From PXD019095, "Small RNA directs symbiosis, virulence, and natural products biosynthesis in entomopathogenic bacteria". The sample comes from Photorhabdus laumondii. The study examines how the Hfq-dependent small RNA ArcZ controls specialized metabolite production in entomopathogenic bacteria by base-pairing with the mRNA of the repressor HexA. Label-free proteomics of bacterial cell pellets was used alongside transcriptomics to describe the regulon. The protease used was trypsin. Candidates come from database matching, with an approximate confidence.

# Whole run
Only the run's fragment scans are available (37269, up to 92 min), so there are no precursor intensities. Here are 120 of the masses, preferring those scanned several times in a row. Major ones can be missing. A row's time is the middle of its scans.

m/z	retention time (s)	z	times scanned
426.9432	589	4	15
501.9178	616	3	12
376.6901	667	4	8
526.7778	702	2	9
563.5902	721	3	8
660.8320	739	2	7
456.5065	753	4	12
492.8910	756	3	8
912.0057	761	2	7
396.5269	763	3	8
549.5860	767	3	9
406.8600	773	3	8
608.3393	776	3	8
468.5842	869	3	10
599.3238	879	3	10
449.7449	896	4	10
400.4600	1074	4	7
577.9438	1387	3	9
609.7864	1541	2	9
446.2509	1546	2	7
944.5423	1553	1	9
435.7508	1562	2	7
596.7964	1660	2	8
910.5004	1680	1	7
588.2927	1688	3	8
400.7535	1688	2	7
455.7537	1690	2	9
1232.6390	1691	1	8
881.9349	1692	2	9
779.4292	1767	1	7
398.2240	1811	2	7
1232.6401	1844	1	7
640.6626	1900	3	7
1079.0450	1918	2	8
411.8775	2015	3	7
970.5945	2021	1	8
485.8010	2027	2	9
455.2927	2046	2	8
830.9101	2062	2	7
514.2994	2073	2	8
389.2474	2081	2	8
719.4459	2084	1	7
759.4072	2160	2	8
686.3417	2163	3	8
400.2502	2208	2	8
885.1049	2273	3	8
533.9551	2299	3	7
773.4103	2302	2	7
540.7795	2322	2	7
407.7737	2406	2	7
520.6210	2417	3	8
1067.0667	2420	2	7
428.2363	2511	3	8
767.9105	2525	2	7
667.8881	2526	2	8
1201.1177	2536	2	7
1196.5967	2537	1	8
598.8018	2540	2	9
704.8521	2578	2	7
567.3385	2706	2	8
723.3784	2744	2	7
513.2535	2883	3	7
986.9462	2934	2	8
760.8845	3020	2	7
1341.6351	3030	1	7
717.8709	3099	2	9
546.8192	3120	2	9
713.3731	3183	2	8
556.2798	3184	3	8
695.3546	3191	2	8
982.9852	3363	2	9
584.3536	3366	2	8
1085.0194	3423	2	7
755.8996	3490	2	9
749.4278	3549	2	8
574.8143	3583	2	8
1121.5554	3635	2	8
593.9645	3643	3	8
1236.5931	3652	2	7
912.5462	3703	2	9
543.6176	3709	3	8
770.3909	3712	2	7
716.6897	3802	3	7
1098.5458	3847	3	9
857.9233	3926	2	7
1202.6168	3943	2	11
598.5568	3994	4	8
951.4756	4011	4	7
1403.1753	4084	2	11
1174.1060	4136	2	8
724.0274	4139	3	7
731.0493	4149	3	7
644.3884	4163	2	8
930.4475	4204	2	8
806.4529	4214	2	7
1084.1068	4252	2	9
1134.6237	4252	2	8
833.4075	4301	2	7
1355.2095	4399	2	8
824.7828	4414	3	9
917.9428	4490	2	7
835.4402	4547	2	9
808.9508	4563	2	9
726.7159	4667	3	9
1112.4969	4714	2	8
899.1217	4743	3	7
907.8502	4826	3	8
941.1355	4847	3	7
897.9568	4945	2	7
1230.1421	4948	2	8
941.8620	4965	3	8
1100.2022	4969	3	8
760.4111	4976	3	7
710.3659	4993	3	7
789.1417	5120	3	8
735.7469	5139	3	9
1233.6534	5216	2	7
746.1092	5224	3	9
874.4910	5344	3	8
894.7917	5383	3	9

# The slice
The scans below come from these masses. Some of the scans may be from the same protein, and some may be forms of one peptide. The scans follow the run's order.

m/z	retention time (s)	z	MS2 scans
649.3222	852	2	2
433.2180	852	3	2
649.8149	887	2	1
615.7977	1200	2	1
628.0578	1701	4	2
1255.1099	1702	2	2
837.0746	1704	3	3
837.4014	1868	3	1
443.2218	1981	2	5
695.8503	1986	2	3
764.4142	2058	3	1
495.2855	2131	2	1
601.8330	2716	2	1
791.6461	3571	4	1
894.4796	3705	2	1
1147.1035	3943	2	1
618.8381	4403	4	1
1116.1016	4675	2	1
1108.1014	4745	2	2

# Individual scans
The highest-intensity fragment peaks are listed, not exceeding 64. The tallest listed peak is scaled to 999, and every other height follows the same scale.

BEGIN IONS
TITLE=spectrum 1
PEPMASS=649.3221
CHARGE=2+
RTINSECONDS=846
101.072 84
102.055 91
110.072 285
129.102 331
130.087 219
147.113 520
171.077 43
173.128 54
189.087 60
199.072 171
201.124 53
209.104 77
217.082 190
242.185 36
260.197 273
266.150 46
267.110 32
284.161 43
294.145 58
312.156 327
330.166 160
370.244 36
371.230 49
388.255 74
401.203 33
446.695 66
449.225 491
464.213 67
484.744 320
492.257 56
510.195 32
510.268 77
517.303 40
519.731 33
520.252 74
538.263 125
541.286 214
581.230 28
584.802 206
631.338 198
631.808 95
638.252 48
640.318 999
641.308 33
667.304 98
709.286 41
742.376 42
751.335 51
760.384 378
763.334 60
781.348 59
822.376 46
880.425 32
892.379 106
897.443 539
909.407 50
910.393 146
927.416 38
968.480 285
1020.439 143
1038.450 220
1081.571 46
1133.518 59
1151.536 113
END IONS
Peak identities: 101.072 [imm Q], 102.055 [a1], 110.072 [imm H], 129.102 [y1-H2O], 130.087 [y1-NH3], 147.113 [y1], 173.128 [internal SL-CO], 189.087 [a2], 199.072 [b2-H2O], 201.124 [internal SL], 209.104 [internal AH], 217.082 [b2], 242.185 [y2-H2O], 260.197 [y2], 267.110 [internal HE], 312.156 [b3-H2O], 330.166 [b3], 370.244 [y3-H2O], 371.230 [y3-NH3], 388.255 [y3], 401.203 [b4], 446.695 [b8-H2O++], 449.225 [y7++], 484.744 [y8++], 510.195 [internal HENE], 510.268 [a5], 517.303 [y4], 519.731 [b9++], 520.252 [b5-H2O], 538.263 [b5], 541.286 [y9++], 584.802 [y10++], 631.338 [y5], 640.318 [prec-H2O++], 667.304 [b6], 742.376 [y6-H2O], 760.384 [y6], 763.334 [b7-H2O], 781.348 [b7], 892.379 [b8-H2O], 897.443 [y7], 910.393 [b8], 968.480 [y8], 1020.439 [b9-H2O], 1038.450 [b9], 1081.571 [y9], 1133.518 [b10-H2O], 1151.536 [b10]
Rank 1: ESLAHENEQLK (confidence 0.99)

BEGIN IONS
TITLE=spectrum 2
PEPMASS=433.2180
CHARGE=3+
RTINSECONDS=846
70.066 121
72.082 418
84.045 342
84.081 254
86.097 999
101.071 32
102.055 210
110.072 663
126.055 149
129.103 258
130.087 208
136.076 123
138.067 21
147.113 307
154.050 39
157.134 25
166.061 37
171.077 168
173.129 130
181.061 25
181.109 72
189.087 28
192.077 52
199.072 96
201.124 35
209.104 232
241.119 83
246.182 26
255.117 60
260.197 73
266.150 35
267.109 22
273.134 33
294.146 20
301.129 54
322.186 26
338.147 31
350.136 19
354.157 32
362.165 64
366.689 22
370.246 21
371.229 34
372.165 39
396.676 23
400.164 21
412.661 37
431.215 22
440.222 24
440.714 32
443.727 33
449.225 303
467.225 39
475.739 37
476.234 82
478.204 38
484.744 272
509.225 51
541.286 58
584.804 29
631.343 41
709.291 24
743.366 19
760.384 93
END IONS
The same neutral mass as scan 1, at another charge and at about the same time. Recurring here: that scan's y1, y2, y5, y6, y7++, y8++, y9++ and y10++.
Peak identities: 84.045 [imm E-H2O], 84.081 [imm K-NH3], 86.097 [imm L/I], 101.071 [imm Q], 102.055 [a1], 110.072 [imm H], 129.103 [y1-H2O], 130.087 [y1-NH3], 147.113 [y1], 173.129 [internal SL-CO], 181.109 [internal AH-CO], 189.087 [a2], 199.072 [b2-H2O], 201.124 [internal SL], 209.104 [internal AH], 260.197 [y2], 267.109 [internal HE], 322.186 [internal LAH], 338.147 [internal AHE], 370.246 [y3-H2O], 371.229 [y3-NH3], 440.222 [y7-H2O++], 440.714 [y7-NH3++], 449.225 [y7++], 475.739 [y8-H2O++], 476.234 [y8-NH3++], 484.744 [y8++], 541.286 [y9++], 584.804 [y10++], 631.343 [y5], 760.384 [y6]
Rank 1: ESLAHENEQLK (confidence 0.99)

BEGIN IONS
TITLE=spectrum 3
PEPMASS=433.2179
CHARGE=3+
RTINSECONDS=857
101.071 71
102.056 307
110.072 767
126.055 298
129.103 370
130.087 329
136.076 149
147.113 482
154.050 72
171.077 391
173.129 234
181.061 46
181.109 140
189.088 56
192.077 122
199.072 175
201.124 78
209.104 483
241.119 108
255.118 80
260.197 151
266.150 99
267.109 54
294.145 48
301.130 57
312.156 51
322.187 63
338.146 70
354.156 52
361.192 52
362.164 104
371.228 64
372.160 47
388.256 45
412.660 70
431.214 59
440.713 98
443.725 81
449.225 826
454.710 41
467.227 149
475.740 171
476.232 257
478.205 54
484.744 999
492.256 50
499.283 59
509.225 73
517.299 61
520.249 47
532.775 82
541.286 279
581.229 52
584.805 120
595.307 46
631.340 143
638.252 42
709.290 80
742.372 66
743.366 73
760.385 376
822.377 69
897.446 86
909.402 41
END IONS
Same precursor as scan 2 and at about the same time. The peaks in common include that scan's y1, y2, y5, y6, y7++, y8++, y9++ and y10++.
Peak identities: 101.071 [imm Q], 102.056 [a1], 110.072 [imm H], 129.103 [y1-H2O], 130.087 [y1-NH3], 147.113 [y1], 173.129 [internal SL-CO], 181.109 [internal AH-CO], 189.088 [a2], 199.072 [b2-H2O], 201.124 [internal SL], 209.104 [internal AH], 260.197 [y2], 267.109 [internal HE], 312.156 [b3-H2O], 322.187 [internal LAH], 338.146 [internal AHE], 361.192 [y9+++], 371.228 [y3-NH3], 388.256 [y3], 440.713 [y7-NH3++], 449.225 [y7++], 475.740 [y8-H2O++], 476.232 [y8-NH3++], 484.744 [y8++], 499.283 [y4-H2O], 517.299 [y4], 520.249 [b5-H2O], 532.775 [y9-NH3++], 541.286 [y9++], 584.805 [y10++], 631.340 [y5], 742.372 [y6-H2O], 760.385 [y6], 897.446 [y7]
Rank 1: ESLAHENEQLK (confidence 0.99)

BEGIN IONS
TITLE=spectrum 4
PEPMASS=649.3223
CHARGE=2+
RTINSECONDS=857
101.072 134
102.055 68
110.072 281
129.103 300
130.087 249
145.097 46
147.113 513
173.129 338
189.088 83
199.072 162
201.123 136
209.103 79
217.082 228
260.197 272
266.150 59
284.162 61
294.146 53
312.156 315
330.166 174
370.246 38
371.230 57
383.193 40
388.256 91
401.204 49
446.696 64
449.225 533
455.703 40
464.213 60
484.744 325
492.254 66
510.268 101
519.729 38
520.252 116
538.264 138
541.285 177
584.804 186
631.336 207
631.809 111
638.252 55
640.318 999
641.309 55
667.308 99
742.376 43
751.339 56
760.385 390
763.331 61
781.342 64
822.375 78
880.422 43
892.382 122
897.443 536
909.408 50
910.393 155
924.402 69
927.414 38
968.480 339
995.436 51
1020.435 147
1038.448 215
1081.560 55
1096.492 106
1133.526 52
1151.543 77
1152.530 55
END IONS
Same precursor as scan 1 and at about the same time. Shared peaks include scan 1's y6, y7, y7++, y8, y8++, y9, y9++ and y10++.
Peak identities: 101.072 [imm Q], 102.055 [a1], 110.072 [imm H], 129.103 [y1-H2O], 130.087 [y1-NH3], 147.113 [y1], 173.129 [internal SL-CO], 189.088 [a2], 199.072 [b2-H2O], 201.123 [internal SL], 209.103 [internal AH], 217.082 [b2], 260.197 [y2], 312.156 [b3-H2O], 330.166 [b3], 370.246 [y3-H2O], 371.230 [y3-NH3], 383.193 [b4-H2O], 388.256 [y3], 401.204 [b4], 446.696 [b8-H2O++], 449.225 [y7++], 455.703 [b8++], 484.744 [y8++], 510.268 [a5], 519.729 [b9++], 520.252 [b5-H2O], 538.264 [b5], 541.285 [y9++], 584.804 [y10++], 631.336 [y5], 640.318 [prec-H2O++], 667.308 [b6], 742.376 [y6-H2O], 760.385 [y6], 763.331 [b7-H2O], 781.342 [b7], 880.422 [y7-NH3], 892.382 [b8-H2O], 897.443 [y7], 910.393 [b8], 968.480 [y8], 1020.435 [b9-H2O], 1038.448 [b9], 1081.560 [y9], 1133.526 [b10-H2O], 1151.543 [b10], 1152.530 [b10 iso1]
Rank 1: ESLAHENEQLK (confidence 0.99)

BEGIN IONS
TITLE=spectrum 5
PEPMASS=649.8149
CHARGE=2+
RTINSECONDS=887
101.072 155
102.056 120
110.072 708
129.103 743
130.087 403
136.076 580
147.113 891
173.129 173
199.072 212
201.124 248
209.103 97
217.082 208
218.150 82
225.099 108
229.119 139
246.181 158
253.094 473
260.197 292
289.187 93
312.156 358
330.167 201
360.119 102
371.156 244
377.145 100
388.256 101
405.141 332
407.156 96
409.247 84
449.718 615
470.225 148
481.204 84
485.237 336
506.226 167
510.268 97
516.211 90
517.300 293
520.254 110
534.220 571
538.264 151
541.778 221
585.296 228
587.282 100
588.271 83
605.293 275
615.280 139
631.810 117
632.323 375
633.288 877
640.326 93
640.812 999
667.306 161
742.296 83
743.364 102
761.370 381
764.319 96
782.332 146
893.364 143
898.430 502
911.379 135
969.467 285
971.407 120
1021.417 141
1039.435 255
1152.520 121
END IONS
Compared with scan 2, the neutral mass is about 0.98 Da heavier. Shared peaks include that scan's y1 and y2. Moved by the same mass, divided by the ion's charge: that scan's y5 to 632.323, y6 to 761.370, y7++ to 449.718, y8++ to 485.237, y9++ to 541.778.
Peak identities: 101.072 [imm Q], 102.056 [a1], 110.072 [imm H], 129.103 [y1-H2O], 130.087 [y1-NH3], 147.113 [y1], 173.129 [internal SL-CO], 199.072 [b2-H2O], 201.124 [internal SL], 209.103 [internal AH], 217.082 [b2], 260.197 [y2], 312.156 [b3-H2O], 330.167 [b3], 388.256 [y3], 449.718 [y7++], 485.237 [y8++], 510.268 [a5], 517.300 [y4], 520.254 [b5-H2O], 538.264 [b5], 541.778 [y9++], 585.296 [y10++], 632.323 [y5], 640.812 [prec-H2O++], 667.306 [b6], 743.364 [y6-H2O], 761.370 [y6], 764.319 [b7-H2O], 782.332 [b7], 893.364 [b8-H2O], 898.430 [y7], 911.379 [b8], 969.467 [y8], 1021.417 [b9-H2O], 1039.435 [b9], 1152.520 [b10]
Rank 1: ESLAHEN[+0.9840]EQLK (confidence 0.99)

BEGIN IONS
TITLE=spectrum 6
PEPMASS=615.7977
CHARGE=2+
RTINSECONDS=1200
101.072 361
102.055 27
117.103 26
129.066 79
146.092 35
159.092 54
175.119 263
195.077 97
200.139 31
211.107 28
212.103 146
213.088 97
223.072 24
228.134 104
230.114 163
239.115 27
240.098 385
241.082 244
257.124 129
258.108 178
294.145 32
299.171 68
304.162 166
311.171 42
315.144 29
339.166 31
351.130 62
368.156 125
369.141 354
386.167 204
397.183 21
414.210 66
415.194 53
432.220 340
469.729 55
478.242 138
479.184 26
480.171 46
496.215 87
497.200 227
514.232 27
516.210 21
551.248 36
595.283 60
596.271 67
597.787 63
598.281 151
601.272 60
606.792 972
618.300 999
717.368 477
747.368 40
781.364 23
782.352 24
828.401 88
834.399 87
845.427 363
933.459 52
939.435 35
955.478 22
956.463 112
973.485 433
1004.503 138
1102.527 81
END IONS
Peak identities: 101.072 [a1], 102.055 [imm E], 159.092 [imm W], 175.119 [y1], 230.114 [a2], 240.098 [b2-H2O], 241.082 [b2-NH3], 257.124 [internal QQ], 258.108 [b2], 304.162 [y2], 315.144 [internal WQ], 368.156 [b3-H2O], 369.141 [b3-NH3], 386.167 [b3], 414.210 [y3-H2O], 415.194 [y3-NH3], 432.220 [y3], 478.242 [y7-H2O++], 496.215 [b4-H2O], 497.200 [b4-NH3], 595.283 [b5-H2O], 596.271 [b5-NH3], 601.272 [y4-NH3], 606.792 [prec-H2O++], 618.300 [y4], 717.368 [y5], 781.364 [b6-H2O], 782.352 [b6-NH3], 828.401 [y6-NH3], 845.427 [y6], 955.478 [y7-H2O], 956.463 [y7-NH3], 973.485 [y7], 1102.527 [y8]
Rank 1: QEQQVWQER (confidence 0.99)
Likely also present: VQAVSSELGGER, charge 2, m/z 616.32; its peaks: 228.134 [b2], 299.171 [b3], 747.368 [y7], 834.399 [y8], 933.459 [y9], 1004.503 [y10]

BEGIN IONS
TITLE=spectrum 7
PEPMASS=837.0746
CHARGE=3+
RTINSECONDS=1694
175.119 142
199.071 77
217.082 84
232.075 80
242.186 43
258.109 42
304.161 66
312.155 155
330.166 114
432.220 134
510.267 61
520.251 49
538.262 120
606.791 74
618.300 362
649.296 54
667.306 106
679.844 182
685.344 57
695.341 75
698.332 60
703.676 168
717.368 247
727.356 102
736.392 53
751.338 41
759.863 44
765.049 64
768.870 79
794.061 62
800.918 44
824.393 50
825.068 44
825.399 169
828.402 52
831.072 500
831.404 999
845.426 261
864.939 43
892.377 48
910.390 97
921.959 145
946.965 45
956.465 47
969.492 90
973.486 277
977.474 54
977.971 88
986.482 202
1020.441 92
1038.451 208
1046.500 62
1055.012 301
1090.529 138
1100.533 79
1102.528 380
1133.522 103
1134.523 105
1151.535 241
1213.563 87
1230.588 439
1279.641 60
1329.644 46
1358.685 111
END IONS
Relative to scan 2, the neutral mass is about 1211.57 Da heavier. Shifted by that mass, divided by the ion's charge: that scan's y1 to 1358.685 (y10 here), y7++ to 1055.012 (y16++ here), y8++ to 1090.529 (y17++ here).
Peak identities: 175.119 [y1], 199.071 [b2-H2O], 217.082 [b2], 242.186 [internal LK], 258.109 [internal EQ], 304.161 [y2], 312.155 [b3-H2O], 330.166 [b3], 432.220 [y3], 510.267 [a5], 520.251 [b5-H2O], 538.262 [b5], 606.791 [y9-H2O++], 618.300 [y4], 649.296 [b6-H2O], 667.306 [b6], 679.844 [y10++], 695.341 [b12-H2O++], 717.368 [y5], 727.356 [y17+++], 736.392 [y11++], 759.863 [b13-H2O++], 765.049 [y18+++], 768.870 [b13++], 794.061 [y19+++], 824.393 [b14-NH3++], 828.402 [y6-NH3], 831.072 [prec-H2O+++], 831.404 [prec-NH3+++], 845.426 [y6], 864.939 [y13++], 892.377 [b8-H2O], 910.390 [b8], 921.959 [y14++], 956.465 [y7-NH3], 973.486 [y7], 977.474 [y15-H2O++], 977.971 [y15-NH3++], 986.482 [y15++], 1020.441 [b9-H2O], 1038.451 [b9], 1046.500 [y16-NH3++], 1055.012 [y16++], 1090.529 [y17++], 1102.528 [y8], 1133.522 [b10-H2O], 1134.523 [b10-H2O iso1], 1151.535 [b10], 1213.563 [y9-NH3], 1230.588 [y9], 1358.685 [y10]
Rank 1: ESLAHENEQLKQEQQVWQER (confidence 0.99)

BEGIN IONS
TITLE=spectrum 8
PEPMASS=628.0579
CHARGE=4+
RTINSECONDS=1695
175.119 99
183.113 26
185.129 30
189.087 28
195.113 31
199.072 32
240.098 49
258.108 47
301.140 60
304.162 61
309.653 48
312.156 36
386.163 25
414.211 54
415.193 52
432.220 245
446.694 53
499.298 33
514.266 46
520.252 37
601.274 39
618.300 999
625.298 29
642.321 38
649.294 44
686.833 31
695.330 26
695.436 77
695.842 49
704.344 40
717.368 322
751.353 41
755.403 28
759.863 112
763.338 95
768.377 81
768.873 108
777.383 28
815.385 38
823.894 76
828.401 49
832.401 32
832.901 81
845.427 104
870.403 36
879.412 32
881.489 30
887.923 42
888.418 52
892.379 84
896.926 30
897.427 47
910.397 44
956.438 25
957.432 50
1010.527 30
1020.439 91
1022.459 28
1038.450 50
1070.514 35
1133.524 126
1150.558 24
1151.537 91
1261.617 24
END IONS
Same neutral mass as scan 7, in a different charge state and at about the same time. Shared peaks include scan 7's b10, b13++, y1, y2, y3, y4, y5 and y6.
Peak identities: 175.119 [y1], 185.129 [internal LA], 189.087 [a2], 199.072 [b2-H2O], 240.098 [internal EQ-H2O], 258.108 [internal EQ], 301.140 [y4-NH3++], 304.162 [y2], 309.653 [y4++], 312.156 [b3-H2O], 386.163 [internal QEQ], 414.211 [y3-H2O], 415.193 [y3-NH3], 432.220 [y3], 446.694 [b8-H2O++], 514.266 [internal KQEQ], 520.252 [b5-H2O], 601.274 [y4-NH3], 618.300 [y4], 649.294 [b6-H2O], 704.344 [b12++], 717.368 [y5], 759.863 [b13-H2O++], 763.338 [b7-H2O], 768.873 [b13++], 823.894 [b14-H2O++], 828.401 [y6-NH3], 832.901 [b14++], 845.427 [y6], 887.923 [b15-H2O++], 888.418 [b15-NH3++], 892.379 [b8-H2O], 896.926 [b15++], 897.427 [b15++ iso1], 910.397 [b8], 1020.439 [b9-H2O], 1038.450 [b9], 1133.524 [b10-H2O], 1151.537 [b10], 1261.617 [b11-H2O]
Rank 1: ESLAHENEQLKQEQQVWQER (confidence 0.99)

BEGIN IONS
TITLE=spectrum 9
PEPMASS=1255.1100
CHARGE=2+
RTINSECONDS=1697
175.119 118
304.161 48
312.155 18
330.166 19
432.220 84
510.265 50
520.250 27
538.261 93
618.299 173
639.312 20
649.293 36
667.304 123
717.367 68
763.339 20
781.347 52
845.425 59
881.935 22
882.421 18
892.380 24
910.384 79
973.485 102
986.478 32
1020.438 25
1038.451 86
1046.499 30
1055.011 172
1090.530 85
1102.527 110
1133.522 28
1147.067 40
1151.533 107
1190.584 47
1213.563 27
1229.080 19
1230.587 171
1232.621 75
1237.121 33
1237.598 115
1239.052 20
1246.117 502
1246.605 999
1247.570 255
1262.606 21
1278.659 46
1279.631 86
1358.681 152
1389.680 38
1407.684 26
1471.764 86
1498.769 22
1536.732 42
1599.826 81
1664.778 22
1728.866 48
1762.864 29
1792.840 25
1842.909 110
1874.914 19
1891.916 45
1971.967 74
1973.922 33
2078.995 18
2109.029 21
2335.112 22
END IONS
The same neutral mass as scan 8, in a different charge state and at about the same time. The peaks in common include scan 8's b9, b10, y1, y2, y3, y4, y5 and y6.
Peak identities: 175.119 [y1], 304.161 [y2], 312.155 [b3-H2O], 330.166 [b3], 432.220 [y3], 510.265 [a5], 520.250 [b5-H2O], 538.261 [b5], 618.299 [y4], 639.312 [a6], 649.293 [b6-H2O], 667.304 [b6], 717.367 [y5], 763.339 [b7-H2O], 781.347 [b7], 845.425 [y6], 892.380 [b8-H2O], 910.384 [b8], 973.485 [y7], 986.478 [y15++], 1020.438 [b9-H2O], 1038.451 [b9], 1046.499 [y16-NH3++], 1055.011 [y16++], 1090.530 [y17++], 1102.527 [y8], 1133.522 [b10-H2O], 1147.067 [y18++], 1151.533 [b10], 1190.584 [y19++], 1213.563 [y9-NH3], 1230.587 [y9], 1246.605 [prec-NH3++], 1262.606 [b11-NH3], 1279.631 [b11], 1358.681 [y10], 1389.680 [b12-H2O], 1407.684 [b12], 1471.764 [y11], 1536.732 [b13], 1599.826 [y12], 1664.778 [b14], 1728.866 [y13], 1792.840 [b15], 1842.909 [y14], 1891.916 [b16], 1971.967 [y15], 2109.029 [y16], 2335.112 [b19]
Rank 1: ESLAHENEQLKQEQQVWQER (confidence 0.99)

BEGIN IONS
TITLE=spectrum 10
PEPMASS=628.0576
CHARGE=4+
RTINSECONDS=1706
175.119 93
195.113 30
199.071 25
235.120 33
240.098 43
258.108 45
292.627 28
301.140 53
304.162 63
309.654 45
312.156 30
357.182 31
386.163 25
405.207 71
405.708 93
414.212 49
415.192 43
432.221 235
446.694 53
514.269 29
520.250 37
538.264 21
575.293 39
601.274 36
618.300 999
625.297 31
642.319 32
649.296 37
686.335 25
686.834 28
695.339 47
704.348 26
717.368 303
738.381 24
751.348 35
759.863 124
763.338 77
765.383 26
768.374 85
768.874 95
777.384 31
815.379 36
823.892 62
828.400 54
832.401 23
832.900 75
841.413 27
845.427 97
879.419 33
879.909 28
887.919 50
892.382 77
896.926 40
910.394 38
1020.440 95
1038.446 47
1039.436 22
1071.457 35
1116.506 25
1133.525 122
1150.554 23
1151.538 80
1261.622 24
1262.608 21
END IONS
Same neutral mass as scan 7, in a different charge state and at about the same time. The peaks in common include that scan's b10, b13++, y1, y2, y3, y4, y5 and y6.
Peak identities: 175.119 [y1], 199.071 [b2-H2O], 240.098 [internal EQ-H2O], 258.108 [internal EQ], 301.140 [y4-NH3++], 304.162 [y2], 309.654 [y4++], 312.156 [b3-H2O], 386.163 [internal QEQ], 414.212 [y3-H2O], 415.192 [y3-NH3], 432.221 [y3], 446.694 [b8-H2O++], 514.269 [internal KQEQ], 520.250 [b5-H2O], 538.264 [b5], 601.274 [y4-NH3], 618.300 [y4], 649.296 [b6-H2O], 695.339 [b12-H2O++], 704.348 [b12++], 717.368 [y5], 759.863 [b13-H2O++], 763.338 [b7-H2O], 768.874 [b13++], 823.892 [b14-H2O++], 828.400 [y6-NH3], 832.900 [b14++], 845.427 [y6], 887.919 [b15-H2O++], 892.382 [b8-H2O], 896.926 [b15++], 910.394 [b8], 1020.440 [b9-H2O], 1038.446 [b9], 1039.436 [b9 iso1], 1133.525 [b10-H2O], 1151.538 [b10], 1261.622 [b11-H2O], 1262.608 [b11-NH3]
Rank 1: ESLAHENEQLKQEQQVWQER (confidence 0.99)

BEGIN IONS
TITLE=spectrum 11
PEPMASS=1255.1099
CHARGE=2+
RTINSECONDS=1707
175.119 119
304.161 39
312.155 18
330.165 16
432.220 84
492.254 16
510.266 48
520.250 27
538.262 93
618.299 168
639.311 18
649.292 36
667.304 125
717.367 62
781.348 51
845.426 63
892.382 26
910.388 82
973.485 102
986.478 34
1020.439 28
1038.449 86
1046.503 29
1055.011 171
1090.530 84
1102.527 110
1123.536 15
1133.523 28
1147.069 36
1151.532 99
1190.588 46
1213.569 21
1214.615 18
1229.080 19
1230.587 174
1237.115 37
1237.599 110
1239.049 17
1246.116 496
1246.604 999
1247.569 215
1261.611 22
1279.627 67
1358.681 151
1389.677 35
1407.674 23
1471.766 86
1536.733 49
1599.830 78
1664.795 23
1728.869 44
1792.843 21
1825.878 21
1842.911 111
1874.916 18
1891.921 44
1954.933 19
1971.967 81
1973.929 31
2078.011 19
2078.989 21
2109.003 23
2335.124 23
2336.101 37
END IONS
Same precursor as scan 9 and at about the same time. The peaks in common include scan 9's y14, y15, y15++, y16, y16++, y17++, y18++ and y19++.
Peak identities: 175.119 [y1], 304.161 [y2], 312.155 [b3-H2O], 330.165 [b3], 432.220 [y3], 510.266 [a5], 520.250 [b5-H2O], 538.262 [b5], 618.299 [y4], 639.311 [a6], 649.292 [b6-H2O], 667.304 [b6], 717.367 [y5], 781.348 [b7], 845.426 [y6], 892.382 [b8-H2O], 910.388 [b8], 973.485 [y7], 986.478 [y15++], 1020.439 [b9-H2O], 1038.449 [b9], 1046.503 [y16-NH3++], 1055.011 [y16++], 1090.530 [y17++], 1102.527 [y8], 1123.536 [a10], 1133.523 [b10-H2O], 1147.069 [y18++], 1151.532 [b10], 1190.588 [y19++], 1213.569 [y9-NH3], 1230.587 [y9], 1246.604 [prec-NH3++], 1261.611 [b11-H2O], 1279.627 [b11], 1358.681 [y10], 1389.677 [b12-H2O], 1407.674 [b12], 1471.766 [y11], 1536.733 [b13], 1599.830 [y12], 1664.795 [b14], 1728.869 [y13], 1792.843 [b15], 1825.878 [y14-NH3], 1842.911 [y14], 1891.921 [b16], 1954.933 [y15-NH3], 1971.967 [y15], 2078.011 [b17], 2078.989 [b17 iso1], 2109.003 [y16]
Rank 1: ESLAHENEQLKQEQQVWQER (confidence 0.99)

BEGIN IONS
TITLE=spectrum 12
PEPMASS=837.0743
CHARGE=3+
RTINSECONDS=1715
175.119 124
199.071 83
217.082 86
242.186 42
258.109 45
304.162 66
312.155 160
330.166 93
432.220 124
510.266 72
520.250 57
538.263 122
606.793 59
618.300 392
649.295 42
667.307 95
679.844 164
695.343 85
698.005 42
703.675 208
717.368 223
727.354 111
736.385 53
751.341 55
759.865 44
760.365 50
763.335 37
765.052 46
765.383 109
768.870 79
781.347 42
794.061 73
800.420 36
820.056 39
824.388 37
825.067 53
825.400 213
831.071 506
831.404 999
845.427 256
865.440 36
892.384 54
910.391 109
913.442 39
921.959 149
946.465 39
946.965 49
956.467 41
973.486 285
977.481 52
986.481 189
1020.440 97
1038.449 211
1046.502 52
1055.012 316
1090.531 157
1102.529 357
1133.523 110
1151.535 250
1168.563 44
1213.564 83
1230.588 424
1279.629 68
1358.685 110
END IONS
Same neutral mass as scan 10, at another charge and at about the same time. Shared peaks include that scan's b10, b13++, y1, y2, y3, y4, y5 and y6.
Peak identities: 175.119 [y1], 199.071 [b2-H2O], 217.082 [b2], 242.186 [internal LK], 258.109 [internal EQ], 304.162 [y2], 312.155 [b3-H2O], 330.166 [b3], 432.220 [y3], 510.266 [a5], 520.250 [b5-H2O], 538.263 [b5], 606.793 [y9-H2O++], 618.300 [y4], 649.295 [b6-H2O], 667.307 [b6], 679.844 [y10++], 695.343 [b12-H2O++], 717.368 [y5], 727.354 [y17+++], 736.385 [y11++], 759.865 [b13-H2O++], 760.365 [b13-H2O++ iso1], 763.335 [b7-H2O], 765.052 [y18+++], 765.383 [y18+++ iso1], 768.870 [b13++], 781.347 [b7], 794.061 [y19+++], 800.420 [y12++], 824.388 [b14-NH3++], 831.071 [prec-H2O+++], 831.404 [prec-NH3+++], 845.427 [y6], 892.384 [b8-H2O], 910.391 [b8], 913.442 [y14-NH3++], 921.959 [y14++], 946.465 [b16++], 946.965 [b16++ iso1], 956.467 [y7-NH3], 973.486 [y7], 977.481 [y15-H2O++], 986.481 [y15++], 1020.440 [b9-H2O], 1038.449 [b9], 1046.502 [y16-NH3++], 1055.012 [y16++], 1090.531 [y17++], 1102.529 [y8], 1133.523 [b10-H2O], 1151.535 [b10], 1213.564 [y9-NH3], 1230.588 [y9], 1279.629 [b11], 1358.685 [y10]
Rank 1: ESLAHENEQLKQEQQVWQER (confidence 0.99)

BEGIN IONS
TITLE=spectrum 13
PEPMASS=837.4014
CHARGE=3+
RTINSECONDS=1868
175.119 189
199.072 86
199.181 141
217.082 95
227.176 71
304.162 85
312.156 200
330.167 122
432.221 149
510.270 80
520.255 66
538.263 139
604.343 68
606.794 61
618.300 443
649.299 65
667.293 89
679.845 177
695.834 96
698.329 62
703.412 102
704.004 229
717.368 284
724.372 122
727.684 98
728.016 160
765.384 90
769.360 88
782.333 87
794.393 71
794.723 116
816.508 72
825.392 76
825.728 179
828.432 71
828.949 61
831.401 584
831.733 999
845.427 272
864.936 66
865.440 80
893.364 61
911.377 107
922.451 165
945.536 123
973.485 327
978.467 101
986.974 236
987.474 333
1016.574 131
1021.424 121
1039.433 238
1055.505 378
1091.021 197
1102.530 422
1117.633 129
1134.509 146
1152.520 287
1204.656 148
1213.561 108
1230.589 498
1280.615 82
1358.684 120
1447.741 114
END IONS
Against scan 9, the neutral mass is about 0.98 Da heavier. Recurring here: that scan's y3, y4, y5, y6, y7, y8, y9 and y10. Shifted by that mass: scan 9's b7 to 782.333, b8 to 911.377, b9 to 1039.433, b10 to 1152.520, b11 to 1280.615.
Peak identities: 175.119 [y1], 199.072 [b2-H2O], 217.082 [b2], 304.162 [y2], 312.156 [b3-H2O], 330.167 [b3], 432.221 [y3], 510.270 [a5], 520.255 [b5-H2O], 538.263 [b5], 606.794 [y9-H2O++], 618.300 [y4], 649.299 [b6-H2O], 679.845 [y10++], 695.834 [b12-H2O++], 717.368 [y5], 727.684 [y17+++], 728.016 [y17+++ iso1], 765.384 [y18+++], 769.360 [b13++], 782.333 [b7], 794.393 [y19+++], 794.723 [y19+++ iso1], 831.401 [prec-H2O+++], 831.733 [prec-NH3+++], 845.427 [y6], 864.936 [y13++], 865.440 [y13++ iso1], 893.364 [b8-H2O], 911.377 [b8], 922.451 [y14++], 973.485 [y7], 978.467 [y15-NH3++], 986.974 [y15++], 987.474 [y15++ iso1], 1021.424 [b9-H2O], 1039.433 [b9], 1055.505 [y16++], 1091.021 [y17++], 1102.530 [y8], 1134.509 [b10-H2O], 1152.520 [b10], 1213.561 [y9-NH3], 1230.589 [y9], 1280.615 [b11], 1358.684 [y10]
Rank 1: ESLAHEN[+0.9840]EQLKQEQQVWQER (confidence 0.99)

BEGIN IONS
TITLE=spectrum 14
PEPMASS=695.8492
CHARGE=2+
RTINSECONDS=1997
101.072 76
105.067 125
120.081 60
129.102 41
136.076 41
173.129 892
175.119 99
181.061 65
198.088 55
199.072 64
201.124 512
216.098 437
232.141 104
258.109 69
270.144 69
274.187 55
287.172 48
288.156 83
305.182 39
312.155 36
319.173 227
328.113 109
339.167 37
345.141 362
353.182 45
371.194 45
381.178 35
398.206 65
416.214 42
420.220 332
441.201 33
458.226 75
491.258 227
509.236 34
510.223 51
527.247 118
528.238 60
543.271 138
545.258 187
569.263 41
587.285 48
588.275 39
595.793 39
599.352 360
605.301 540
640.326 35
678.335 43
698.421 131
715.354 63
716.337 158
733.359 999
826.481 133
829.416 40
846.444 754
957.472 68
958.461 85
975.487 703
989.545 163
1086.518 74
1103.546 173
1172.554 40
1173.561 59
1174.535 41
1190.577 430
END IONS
Peak identities: 101.072 [imm Q], 173.129 [a2], 175.119 [y1], 198.088 [internal SQ-H2O], 201.124 [b2], 216.098 [internal SQ], 232.141 [y2], 258.109 [internal QE], 270.144 [b3-H2O], 288.156 [b3], 319.173 [y3], 345.141 [internal SQE], 353.182 [internal QEI-H2O], 371.194 [internal QEI], 398.206 [b4-H2O], 416.214 [b4], 420.220 [y4], 458.226 [internal LSQE], 491.258 [y5], 527.247 [b5-H2O], 543.271 [y10-H2O++], 545.258 [b5], 587.285 [y6-H2O], 588.275 [y6-NH3], 595.793 [y11++], 605.301 [y6], 640.326 [b6-H2O], 715.354 [y7-H2O], 716.337 [y7-NH3], 733.359 [y7], 829.416 [y8-NH3], 846.444 [y8], 957.472 [y9-H2O], 958.461 [y9-NH3], 975.487 [y9], 1086.518 [y10-NH3], 1103.546 [y10], 1173.561 [y11-NH3], 1190.577 [y11]
Rank 1: SLSQEIQNATSGR (confidence 0.99)

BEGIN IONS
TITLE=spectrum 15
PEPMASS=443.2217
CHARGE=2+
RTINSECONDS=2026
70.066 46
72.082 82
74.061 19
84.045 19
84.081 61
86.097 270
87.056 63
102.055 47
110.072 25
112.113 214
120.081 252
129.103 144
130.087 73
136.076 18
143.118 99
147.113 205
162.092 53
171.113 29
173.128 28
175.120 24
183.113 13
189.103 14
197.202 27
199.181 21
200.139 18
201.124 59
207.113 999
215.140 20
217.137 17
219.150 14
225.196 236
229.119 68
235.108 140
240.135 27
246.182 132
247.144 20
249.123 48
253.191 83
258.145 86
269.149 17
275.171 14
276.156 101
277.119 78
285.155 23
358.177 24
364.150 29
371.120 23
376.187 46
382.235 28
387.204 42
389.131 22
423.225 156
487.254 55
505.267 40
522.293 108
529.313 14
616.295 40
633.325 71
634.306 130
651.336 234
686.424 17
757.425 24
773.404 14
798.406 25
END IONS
Peak identities: 72.082 [imm V], 84.045 [imm E-H2O], 84.081 [imm K-NH3], 102.055 [imm E], 120.081 [imm F], 129.103 [y1-H2O], 130.087 [y1-NH3], 147.113 [y1], 201.124 [internal EV-CO], 207.113 [a2], 219.150 [internal VF-CO], 229.119 [internal EV], 235.108 [b2], 247.144 [internal VF], 249.123 [internal FE-CO], 258.145 [y2-H2O], 276.156 [y2], 277.119 [internal FE], 358.177 [internal FEV-H2O], 364.150 [b3], 376.187 [internal FEV], 423.225 [y3], 505.267 [y4-NH3], 522.293 [y4], 633.325 [y5-H2O], 634.306 [y5-NH3], 651.336 [y5], 798.406 [y6]
Rank 1: SFEVFEK (confidence 0.99)

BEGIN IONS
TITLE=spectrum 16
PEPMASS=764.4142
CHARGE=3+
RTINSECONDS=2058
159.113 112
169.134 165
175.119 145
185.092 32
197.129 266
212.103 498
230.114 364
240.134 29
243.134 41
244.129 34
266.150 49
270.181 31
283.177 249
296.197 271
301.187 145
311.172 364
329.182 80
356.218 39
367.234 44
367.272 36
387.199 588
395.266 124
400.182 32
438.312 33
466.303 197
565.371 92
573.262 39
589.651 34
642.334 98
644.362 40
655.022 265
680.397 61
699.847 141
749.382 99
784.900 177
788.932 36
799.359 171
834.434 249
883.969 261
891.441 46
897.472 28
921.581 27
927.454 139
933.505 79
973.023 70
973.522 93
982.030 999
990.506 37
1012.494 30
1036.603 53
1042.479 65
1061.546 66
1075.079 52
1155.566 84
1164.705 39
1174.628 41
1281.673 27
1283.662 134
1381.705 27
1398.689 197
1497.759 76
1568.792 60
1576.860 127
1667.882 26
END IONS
Peak identities: none made
Rank 1: no peptide assigned

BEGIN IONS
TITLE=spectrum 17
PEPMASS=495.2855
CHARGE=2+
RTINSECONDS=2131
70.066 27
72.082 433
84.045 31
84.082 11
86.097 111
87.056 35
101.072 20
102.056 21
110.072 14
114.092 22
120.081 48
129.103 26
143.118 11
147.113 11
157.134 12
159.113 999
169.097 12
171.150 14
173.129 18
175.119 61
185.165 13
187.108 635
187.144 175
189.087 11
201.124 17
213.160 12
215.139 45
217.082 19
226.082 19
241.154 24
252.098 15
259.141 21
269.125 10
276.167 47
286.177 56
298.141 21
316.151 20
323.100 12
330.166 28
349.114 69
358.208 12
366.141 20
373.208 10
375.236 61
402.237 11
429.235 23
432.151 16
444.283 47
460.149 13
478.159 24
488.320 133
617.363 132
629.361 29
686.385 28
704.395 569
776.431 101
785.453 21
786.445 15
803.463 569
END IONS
Peak identities: 72.082 [imm V], 84.045 [imm E-H2O], 86.097 [imm L/I], 102.056 [imm E], 159.113 [a2], 169.097 [b2-H2O], 173.129 [internal VT-CO], 175.119 [y1], 185.165 [internal LV-CO], 187.108 [b2], 189.087 [internal SE-CO], 201.124 [internal VT], 213.160 [internal LV], 217.082 [internal SE], 259.141 [y2-NH3], 276.167 [y2], 286.177 [b3], 298.141 [internal VSE-H2O], 316.151 [internal VSE], 330.166 [internal SEL], 358.208 [y3-NH3], 373.208 [b4], 375.236 [y3], 402.237 [y7++], 429.235 [internal VSEL], 488.320 [y4], 617.363 [y5], 686.385 [y6-H2O], 704.395 [y6], 785.453 [y7-H2O], 786.445 [y7-NH3], 803.463 [y7]
Rank 1: SVVSELVTR (confidence 0.99)

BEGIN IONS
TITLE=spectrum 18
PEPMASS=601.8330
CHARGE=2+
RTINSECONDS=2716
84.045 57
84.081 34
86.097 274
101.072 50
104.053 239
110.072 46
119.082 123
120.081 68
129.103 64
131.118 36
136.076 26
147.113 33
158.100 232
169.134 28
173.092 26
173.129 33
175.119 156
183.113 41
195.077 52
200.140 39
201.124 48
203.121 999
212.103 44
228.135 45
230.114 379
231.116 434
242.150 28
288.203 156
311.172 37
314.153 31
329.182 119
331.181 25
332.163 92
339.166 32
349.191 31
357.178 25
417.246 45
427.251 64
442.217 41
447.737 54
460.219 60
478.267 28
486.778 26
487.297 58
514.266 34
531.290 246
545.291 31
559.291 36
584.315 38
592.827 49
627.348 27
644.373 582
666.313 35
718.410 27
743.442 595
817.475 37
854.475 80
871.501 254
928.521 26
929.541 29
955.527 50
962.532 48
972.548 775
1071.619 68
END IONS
Peak identities: 84.045 [imm E-H2O], 86.097 [imm L/I], 101.072 [imm Q], 104.053 [imm M], 173.129 [internal VT-CO], 175.119 [y1], 183.113 [internal VT-H2O], 200.140 [internal QV-CO], 201.124 [internal VT], 203.121 [a2], 212.103 [internal TQ-H2O], 228.135 [internal QV], 230.114 [internal TQ], 231.116 [b2], 288.203 [y2], 311.172 [internal VTQ-H2O], 314.153 [b3-H2O], 329.182 [internal VTQ], 332.163 [b3], 339.166 [internal LNE-H2O], 357.178 [internal LNE], 417.246 [y3], 427.251 [y7-H2O++], 442.217 [b4-H2O], 460.219 [b4], 478.267 [y8-NH3++], 486.778 [y8++], 514.266 [y4-NH3], 531.290 [y4], 559.291 [b5], 592.827 [prec-H2O++], 627.348 [y5-NH3], 644.373 [y5], 743.442 [y6], 854.475 [y7-NH3], 871.501 [y7], 955.527 [y8-NH3], 972.548 [y8], 1071.619 [y9]
Rank 1: MVTQVLNELR (confidence 0.99)

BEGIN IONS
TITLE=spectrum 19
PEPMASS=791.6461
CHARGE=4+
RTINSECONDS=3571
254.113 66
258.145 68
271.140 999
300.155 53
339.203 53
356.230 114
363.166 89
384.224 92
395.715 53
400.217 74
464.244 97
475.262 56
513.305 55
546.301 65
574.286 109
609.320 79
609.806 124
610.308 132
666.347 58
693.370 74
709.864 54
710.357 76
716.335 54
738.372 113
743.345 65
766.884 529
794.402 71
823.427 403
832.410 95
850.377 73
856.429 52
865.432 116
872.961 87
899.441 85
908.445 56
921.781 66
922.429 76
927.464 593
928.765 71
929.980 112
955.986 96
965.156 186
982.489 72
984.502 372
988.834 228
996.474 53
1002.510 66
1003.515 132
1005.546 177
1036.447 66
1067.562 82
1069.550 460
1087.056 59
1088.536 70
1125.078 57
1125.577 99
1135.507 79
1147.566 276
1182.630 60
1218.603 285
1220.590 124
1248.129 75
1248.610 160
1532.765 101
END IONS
Peak identities: 254.113 [b3-NH3], 258.145 [internal GSI], 271.140 [b3], 300.155 [internal IGE], 356.230 [a4], 384.224 [b4], 395.715 [y8++], 464.244 [y9++], 475.262 [y5], 546.301 [y6], 574.286 [y11++], 609.806 [y12++], 610.308 [y12++ iso1], 666.347 [y13++], 693.370 [y7], 709.864 [y14++], 710.357 [y14++ iso1], 738.372 [y15++], 766.884 [y16++], 823.427 [y17++], 832.410 [y24+++], 865.432 [y25+++], 872.961 [y18++], 908.445 [y26+++], 929.980 [y19++], 965.156 [y28+++], 984.502 [y10], 988.834 [y29+++], 1003.515 [y20++], 1067.562 [y21++], 1125.078 [y22++], 1125.577 [y22++ iso1], 1147.566 [y11], 1218.603 [y12], 1532.765 [y16]
Rank 1: AQAIGEVDMDKFNVLGGSIAYGHPFAATGAR (confidence 0.99)

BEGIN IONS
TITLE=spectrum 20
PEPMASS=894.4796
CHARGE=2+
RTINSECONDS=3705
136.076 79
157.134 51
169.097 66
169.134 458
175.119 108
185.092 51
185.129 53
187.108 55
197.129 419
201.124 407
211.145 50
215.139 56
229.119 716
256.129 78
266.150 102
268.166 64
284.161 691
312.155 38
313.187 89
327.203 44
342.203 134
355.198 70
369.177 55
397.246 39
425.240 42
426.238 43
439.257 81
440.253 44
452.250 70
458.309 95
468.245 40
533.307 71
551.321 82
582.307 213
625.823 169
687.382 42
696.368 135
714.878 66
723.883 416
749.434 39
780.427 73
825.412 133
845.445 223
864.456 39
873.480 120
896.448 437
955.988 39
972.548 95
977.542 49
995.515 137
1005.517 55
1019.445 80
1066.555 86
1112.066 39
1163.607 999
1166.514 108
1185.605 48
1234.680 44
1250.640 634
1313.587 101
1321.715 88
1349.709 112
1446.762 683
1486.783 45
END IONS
Peak identities: 136.076 [imm Y], 169.097 [internal PA], 169.134 [internal PV-CO], 175.119 [y1], 185.092 [internal SP], 187.108 [internal VS], 197.129 [internal PV], 201.124 [a2], 211.145 [internal LP], 229.119 [b2], 256.129 [internal SPA], 266.150 [internal PVS-H2O], 268.166 [internal PAV], 284.161 [internal PVS], 342.203 [b3], 355.198 [internal VSPA], 397.246 [internal LPVS], 439.257 [b4], 440.253 [b4 iso1], 452.250 [internal PVSPA], 468.245 [internal PAVAE], 533.307 [y5], 551.321 [internal PVSPAV], 582.307 [y11++], 625.823 [y12++], 696.368 [y6], 714.878 [y14-H2O++], 723.883 [y14++], 780.427 [y15++], 825.412 [y7], 896.448 [y8], 995.515 [y9], 1066.555 [y10], 1163.607 [y11], 1250.640 [y12], 1349.709 [y13], 1446.762 [y14]
Rank 1: DLLPVSPAVAEYSTGLR (confidence 0.99)

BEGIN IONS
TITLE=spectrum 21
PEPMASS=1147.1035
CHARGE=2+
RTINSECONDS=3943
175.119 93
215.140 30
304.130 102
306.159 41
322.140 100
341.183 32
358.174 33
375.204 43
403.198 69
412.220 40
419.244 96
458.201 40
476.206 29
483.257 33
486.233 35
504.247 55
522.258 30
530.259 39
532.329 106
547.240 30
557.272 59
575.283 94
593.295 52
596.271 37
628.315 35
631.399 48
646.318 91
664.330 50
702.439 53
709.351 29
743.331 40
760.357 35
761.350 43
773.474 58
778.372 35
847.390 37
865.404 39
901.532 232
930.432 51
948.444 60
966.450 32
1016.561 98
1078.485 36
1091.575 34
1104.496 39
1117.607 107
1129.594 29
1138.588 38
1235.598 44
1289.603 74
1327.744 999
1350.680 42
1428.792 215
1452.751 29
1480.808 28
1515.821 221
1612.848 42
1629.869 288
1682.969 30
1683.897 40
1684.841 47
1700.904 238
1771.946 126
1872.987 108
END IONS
Peak identities: 175.119 [y1], 215.140 [internal LT], 304.130 [b3-H2O], 306.159 [y2], 322.140 [b3], 358.174 [internal TAAN], 403.198 [b4-H2O], 419.244 [y3], 504.247 [b5-H2O], 522.258 [b5], 532.329 [y4], 575.283 [b6-H2O], 593.295 [b6], 631.399 [y5], 646.318 [b7-H2O], 664.330 [b7], 702.439 [y6], 760.357 [b8-H2O], 761.350 [b8-NH3], 773.474 [y7], 778.372 [b8], 847.390 [b9-H2O], 865.404 [b9], 901.532 [y9], 948.444 [b10-H2O], 966.450 [b10], 1016.561 [y10], 1117.607 [y11], 1138.588 [prec-NH3++], 1327.744 [y13], 1428.792 [y14], 1515.821 [y15], 1612.848 [y16-NH3], 1629.869 [y16], 1700.904 [y17], 1771.946 [y18], 1872.987 [y19]
Rank 1: YGTVTAANSTPLTDGAAAVILMR (confidence 0.99)

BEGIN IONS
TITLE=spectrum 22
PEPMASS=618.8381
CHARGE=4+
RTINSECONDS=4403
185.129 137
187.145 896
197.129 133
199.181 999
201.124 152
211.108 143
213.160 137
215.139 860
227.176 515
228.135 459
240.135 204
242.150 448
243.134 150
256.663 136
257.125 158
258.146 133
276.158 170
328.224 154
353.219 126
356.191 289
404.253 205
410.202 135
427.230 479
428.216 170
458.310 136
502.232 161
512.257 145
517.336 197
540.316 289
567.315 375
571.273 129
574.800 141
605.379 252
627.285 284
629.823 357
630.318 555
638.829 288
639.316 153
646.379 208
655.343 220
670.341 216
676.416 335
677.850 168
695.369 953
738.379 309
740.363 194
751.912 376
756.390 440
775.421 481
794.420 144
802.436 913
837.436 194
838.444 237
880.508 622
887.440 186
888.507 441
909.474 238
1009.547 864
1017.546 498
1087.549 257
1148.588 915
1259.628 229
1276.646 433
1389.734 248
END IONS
Peak identities: 185.129 [internal AI], 187.145 [internal TI-CO], 197.129 [internal TI-H2O], 199.181 [internal LL-CO], 211.108 [b2-NH3], 215.139 [internal TI], 227.176 [internal LL], 228.135 [b2], 242.150 [internal LQ], 243.134 [internal EI], 257.125 [internal QQ], 258.146 [y2-H2O], 276.158 [y2], 328.224 [internal ITL], 356.191 [b3], 404.253 [y3], 410.202 [b4-NH3], 427.230 [b4], 428.216 [internal QAID], 502.232 [internal LQME], 517.336 [y4], 540.316 [b5], 574.800 [y9++], 629.823 [y10-H2O++], 630.318 [y10-NH3++], 638.829 [y10++], 646.379 [y5], 655.343 [b6], 695.369 [y11++], 738.379 [b7-H2O], 751.912 [y12++], 756.390 [b7], 775.421 [y6], 802.436 [y13++], 888.507 [y7], 1017.546 [y8], 1148.588 [y9], 1259.628 [y10-NH3], 1276.646 [y10], 1389.734 [y11]
Rank 1: VQQAIDTITLLQMEIEELKEK (confidence 0.99)

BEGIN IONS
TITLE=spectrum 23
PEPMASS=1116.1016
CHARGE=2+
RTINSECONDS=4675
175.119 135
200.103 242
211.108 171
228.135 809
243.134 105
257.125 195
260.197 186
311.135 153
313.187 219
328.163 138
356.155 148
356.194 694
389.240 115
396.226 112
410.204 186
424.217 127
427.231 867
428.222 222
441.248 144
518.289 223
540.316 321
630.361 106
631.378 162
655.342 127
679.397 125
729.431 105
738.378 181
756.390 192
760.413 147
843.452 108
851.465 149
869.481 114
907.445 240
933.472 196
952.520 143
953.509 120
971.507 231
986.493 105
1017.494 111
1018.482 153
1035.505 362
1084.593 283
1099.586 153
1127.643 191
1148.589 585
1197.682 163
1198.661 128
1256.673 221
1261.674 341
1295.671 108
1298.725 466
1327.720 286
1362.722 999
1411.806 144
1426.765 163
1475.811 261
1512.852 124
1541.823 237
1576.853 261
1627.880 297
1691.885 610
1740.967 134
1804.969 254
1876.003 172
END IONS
Relative to scan 22, this peptide measures about 241.13 Da lighter. The peaks in common include scan 22's b2, b3, b4, b5, b6 and b7. Moved by the same mass: scan 22's y9 to 907.445 (y7 here), y10 to 1035.505 (y8 here), y11 to 1148.589 (y9 here).
Peak identities: 200.103 [internal QA], 211.108 [b2-NH3], 228.135 [b2], 243.134 [internal EI], 257.125 [internal QQ], 260.197 [y2], 313.187 [internal QAI], 328.163 [internal QQA], 356.194 [b3], 389.240 [y3], 410.204 [b4-NH3], 427.231 [b4], 428.222 [internal QAID], 441.248 [internal QQAI], 518.289 [y4], 540.316 [b5], 655.342 [b6], 756.390 [b7], 760.413 [y6], 843.452 [y7-CH4SO], 851.465 [b8-H2O], 869.481 [b8], 907.445 [y7], 952.520 [b9-H2O], 953.509 [b9-H2O iso1], 971.507 [y8-CH4SO], 1017.494 [y8-H2O], 1018.482 [y8-NH3], 1035.505 [y8], 1084.593 [y9-CH4SO], 1148.589 [y9], 1197.682 [y10-CH4SO], 1261.674 [y10], 1298.725 [y11-CH4SO], 1362.722 [y11], 1411.806 [y12-CH4SO], 1475.811 [y12], 1512.852 [y13-CH4SO], 1576.853 [y13], 1627.880 [y14-CH4SO], 1691.885 [y14], 1740.967 [y15-CH4SO], 1804.969 [y15], 1876.003 [y16]
Rank 1: VQQAIDTITLLQM[+15.9949]EIEELK (confidence 0.99)
Likely also present: SDYPNQVNNVLC[+57.0215]FPFIFR, charge 2, m/z 1115.55; its peaks: 175.119 [y1], 679.397 [y5], 986.493 [y7], 1099.586 [y8], 1198.661 [y9]

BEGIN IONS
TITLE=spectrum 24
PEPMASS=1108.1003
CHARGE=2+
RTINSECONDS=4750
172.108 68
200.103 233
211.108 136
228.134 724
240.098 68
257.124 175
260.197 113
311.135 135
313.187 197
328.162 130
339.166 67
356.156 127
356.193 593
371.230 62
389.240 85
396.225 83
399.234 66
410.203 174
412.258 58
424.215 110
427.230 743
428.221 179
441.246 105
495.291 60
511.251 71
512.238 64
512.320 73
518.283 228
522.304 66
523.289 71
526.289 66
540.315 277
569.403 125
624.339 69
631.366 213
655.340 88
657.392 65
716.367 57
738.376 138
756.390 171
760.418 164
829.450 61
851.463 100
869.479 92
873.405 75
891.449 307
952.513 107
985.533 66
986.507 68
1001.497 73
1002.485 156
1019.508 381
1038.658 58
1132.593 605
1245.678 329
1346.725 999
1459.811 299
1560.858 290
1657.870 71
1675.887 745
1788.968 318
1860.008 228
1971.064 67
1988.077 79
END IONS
Against scan 23, this peptide measures about 16.00 Da lighter. Shared peaks include that scan's b4, b5, b6, b7, b8, y2, y3 and y4. Shifted by that mass: scan 23's y7 to 891.449, y8 to 1019.508, y9 to 1132.593, y10 to 1245.678, y11 to 1346.725.
Peak identities: 172.108 [internal QA-CO], 200.103 [internal QA], 211.108 [b2-NH3], 228.134 [b2], 257.124 [internal QQ], 260.197 [y2], 313.187 [internal QAI], 328.162 [internal QQA], 339.166 [b3-NH3], 356.193 [b3], 371.230 [y3-H2O], 389.240 [y3], 399.234 [a4], 410.203 [b4-NH3], 427.230 [b4], 428.221 [internal QAID], 441.246 [internal QQAI], 512.320 [a5], 518.283 [y4], 522.304 [b5-H2O], 523.289 [b5-NH3], 540.315 [b5], 631.366 [y5], 655.340 [b6], 738.376 [b7-H2O], 756.390 [b7], 851.463 [b8-H2O], 869.479 [b8], 891.449 [y7], 952.513 [b9-H2O], 985.533 [y17-H2O++], 1001.497 [y8-H2O], 1002.485 [y8-NH3], 1019.508 [y8], 1132.593 [y9], 1245.678 [y10], 1346.725 [y11], 1459.811 [y12], 1560.858 [y13], 1657.870 [y14-H2O], 1675.887 [y14], 1788.968 [y15], 1860.008 [y16], 1988.077 [y17]
Rank 1: VQQAIDTITLLQMEIEELK (confidence 0.99)

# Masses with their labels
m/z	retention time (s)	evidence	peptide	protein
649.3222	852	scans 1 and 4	ESLAHENEQLK	zapB
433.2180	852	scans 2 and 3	ESLAHENEQLK	zapB
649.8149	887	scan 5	ESLAHEN[+0.9840]EQLK	zapB
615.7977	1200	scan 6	QEQQVWQER	zapB
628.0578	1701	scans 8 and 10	ESLAHENEQLKQEQQVWQER	zapB
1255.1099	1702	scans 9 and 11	ESLAHENEQLKQEQQVWQER	zapB
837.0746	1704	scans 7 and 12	ESLAHENEQLKQEQQVWQER	zapB
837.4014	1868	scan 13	ESLAHEN[+0.9840]EQLKQEQQVWQER	zapB
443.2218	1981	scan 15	SFEVFEK	zapB
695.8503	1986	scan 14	SLSQEIQNATSGR	zapB
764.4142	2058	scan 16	not assigned	-
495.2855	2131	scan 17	SVVSELVTR	fadI
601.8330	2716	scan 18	MVTQVLNELR	fadI
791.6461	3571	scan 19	AQAIGEVDMDKFNVLGGSIAYGHPFAATGAR	fadI
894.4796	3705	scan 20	DLLPVSPAVAEYSTGLR	fadI
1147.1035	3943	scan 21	YGTVTAANSTPLTDGAAAVILMR	fadI
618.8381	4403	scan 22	VQQAIDTITLLQMEIEELKEK	zapB
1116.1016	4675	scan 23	VQQAIDTITLLQM[+15.9949]EIEELK	zapB
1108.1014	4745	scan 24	VQQAIDTITLLQMEIEELK	zapB

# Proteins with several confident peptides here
- Scans 1, 2, 3, 4, 5, 6, 7, 8, 9, 10, 11, 12, 13, 14, 15, 22, 23 and 24: 7 peptides of Cell division protein ZapB (zapB, Q7MYB8). These scans cover residues 2-8, 13-33 and 36-68 of its 80 residues.
- Scans 17, 18, 19, 20 and 21: 5 peptides of 3-ketoacyl-CoA thiolase (fadI, Q7N287). These scans cover residues 43-51, 167-183, 264-286 and 370-410 of its 436 residues.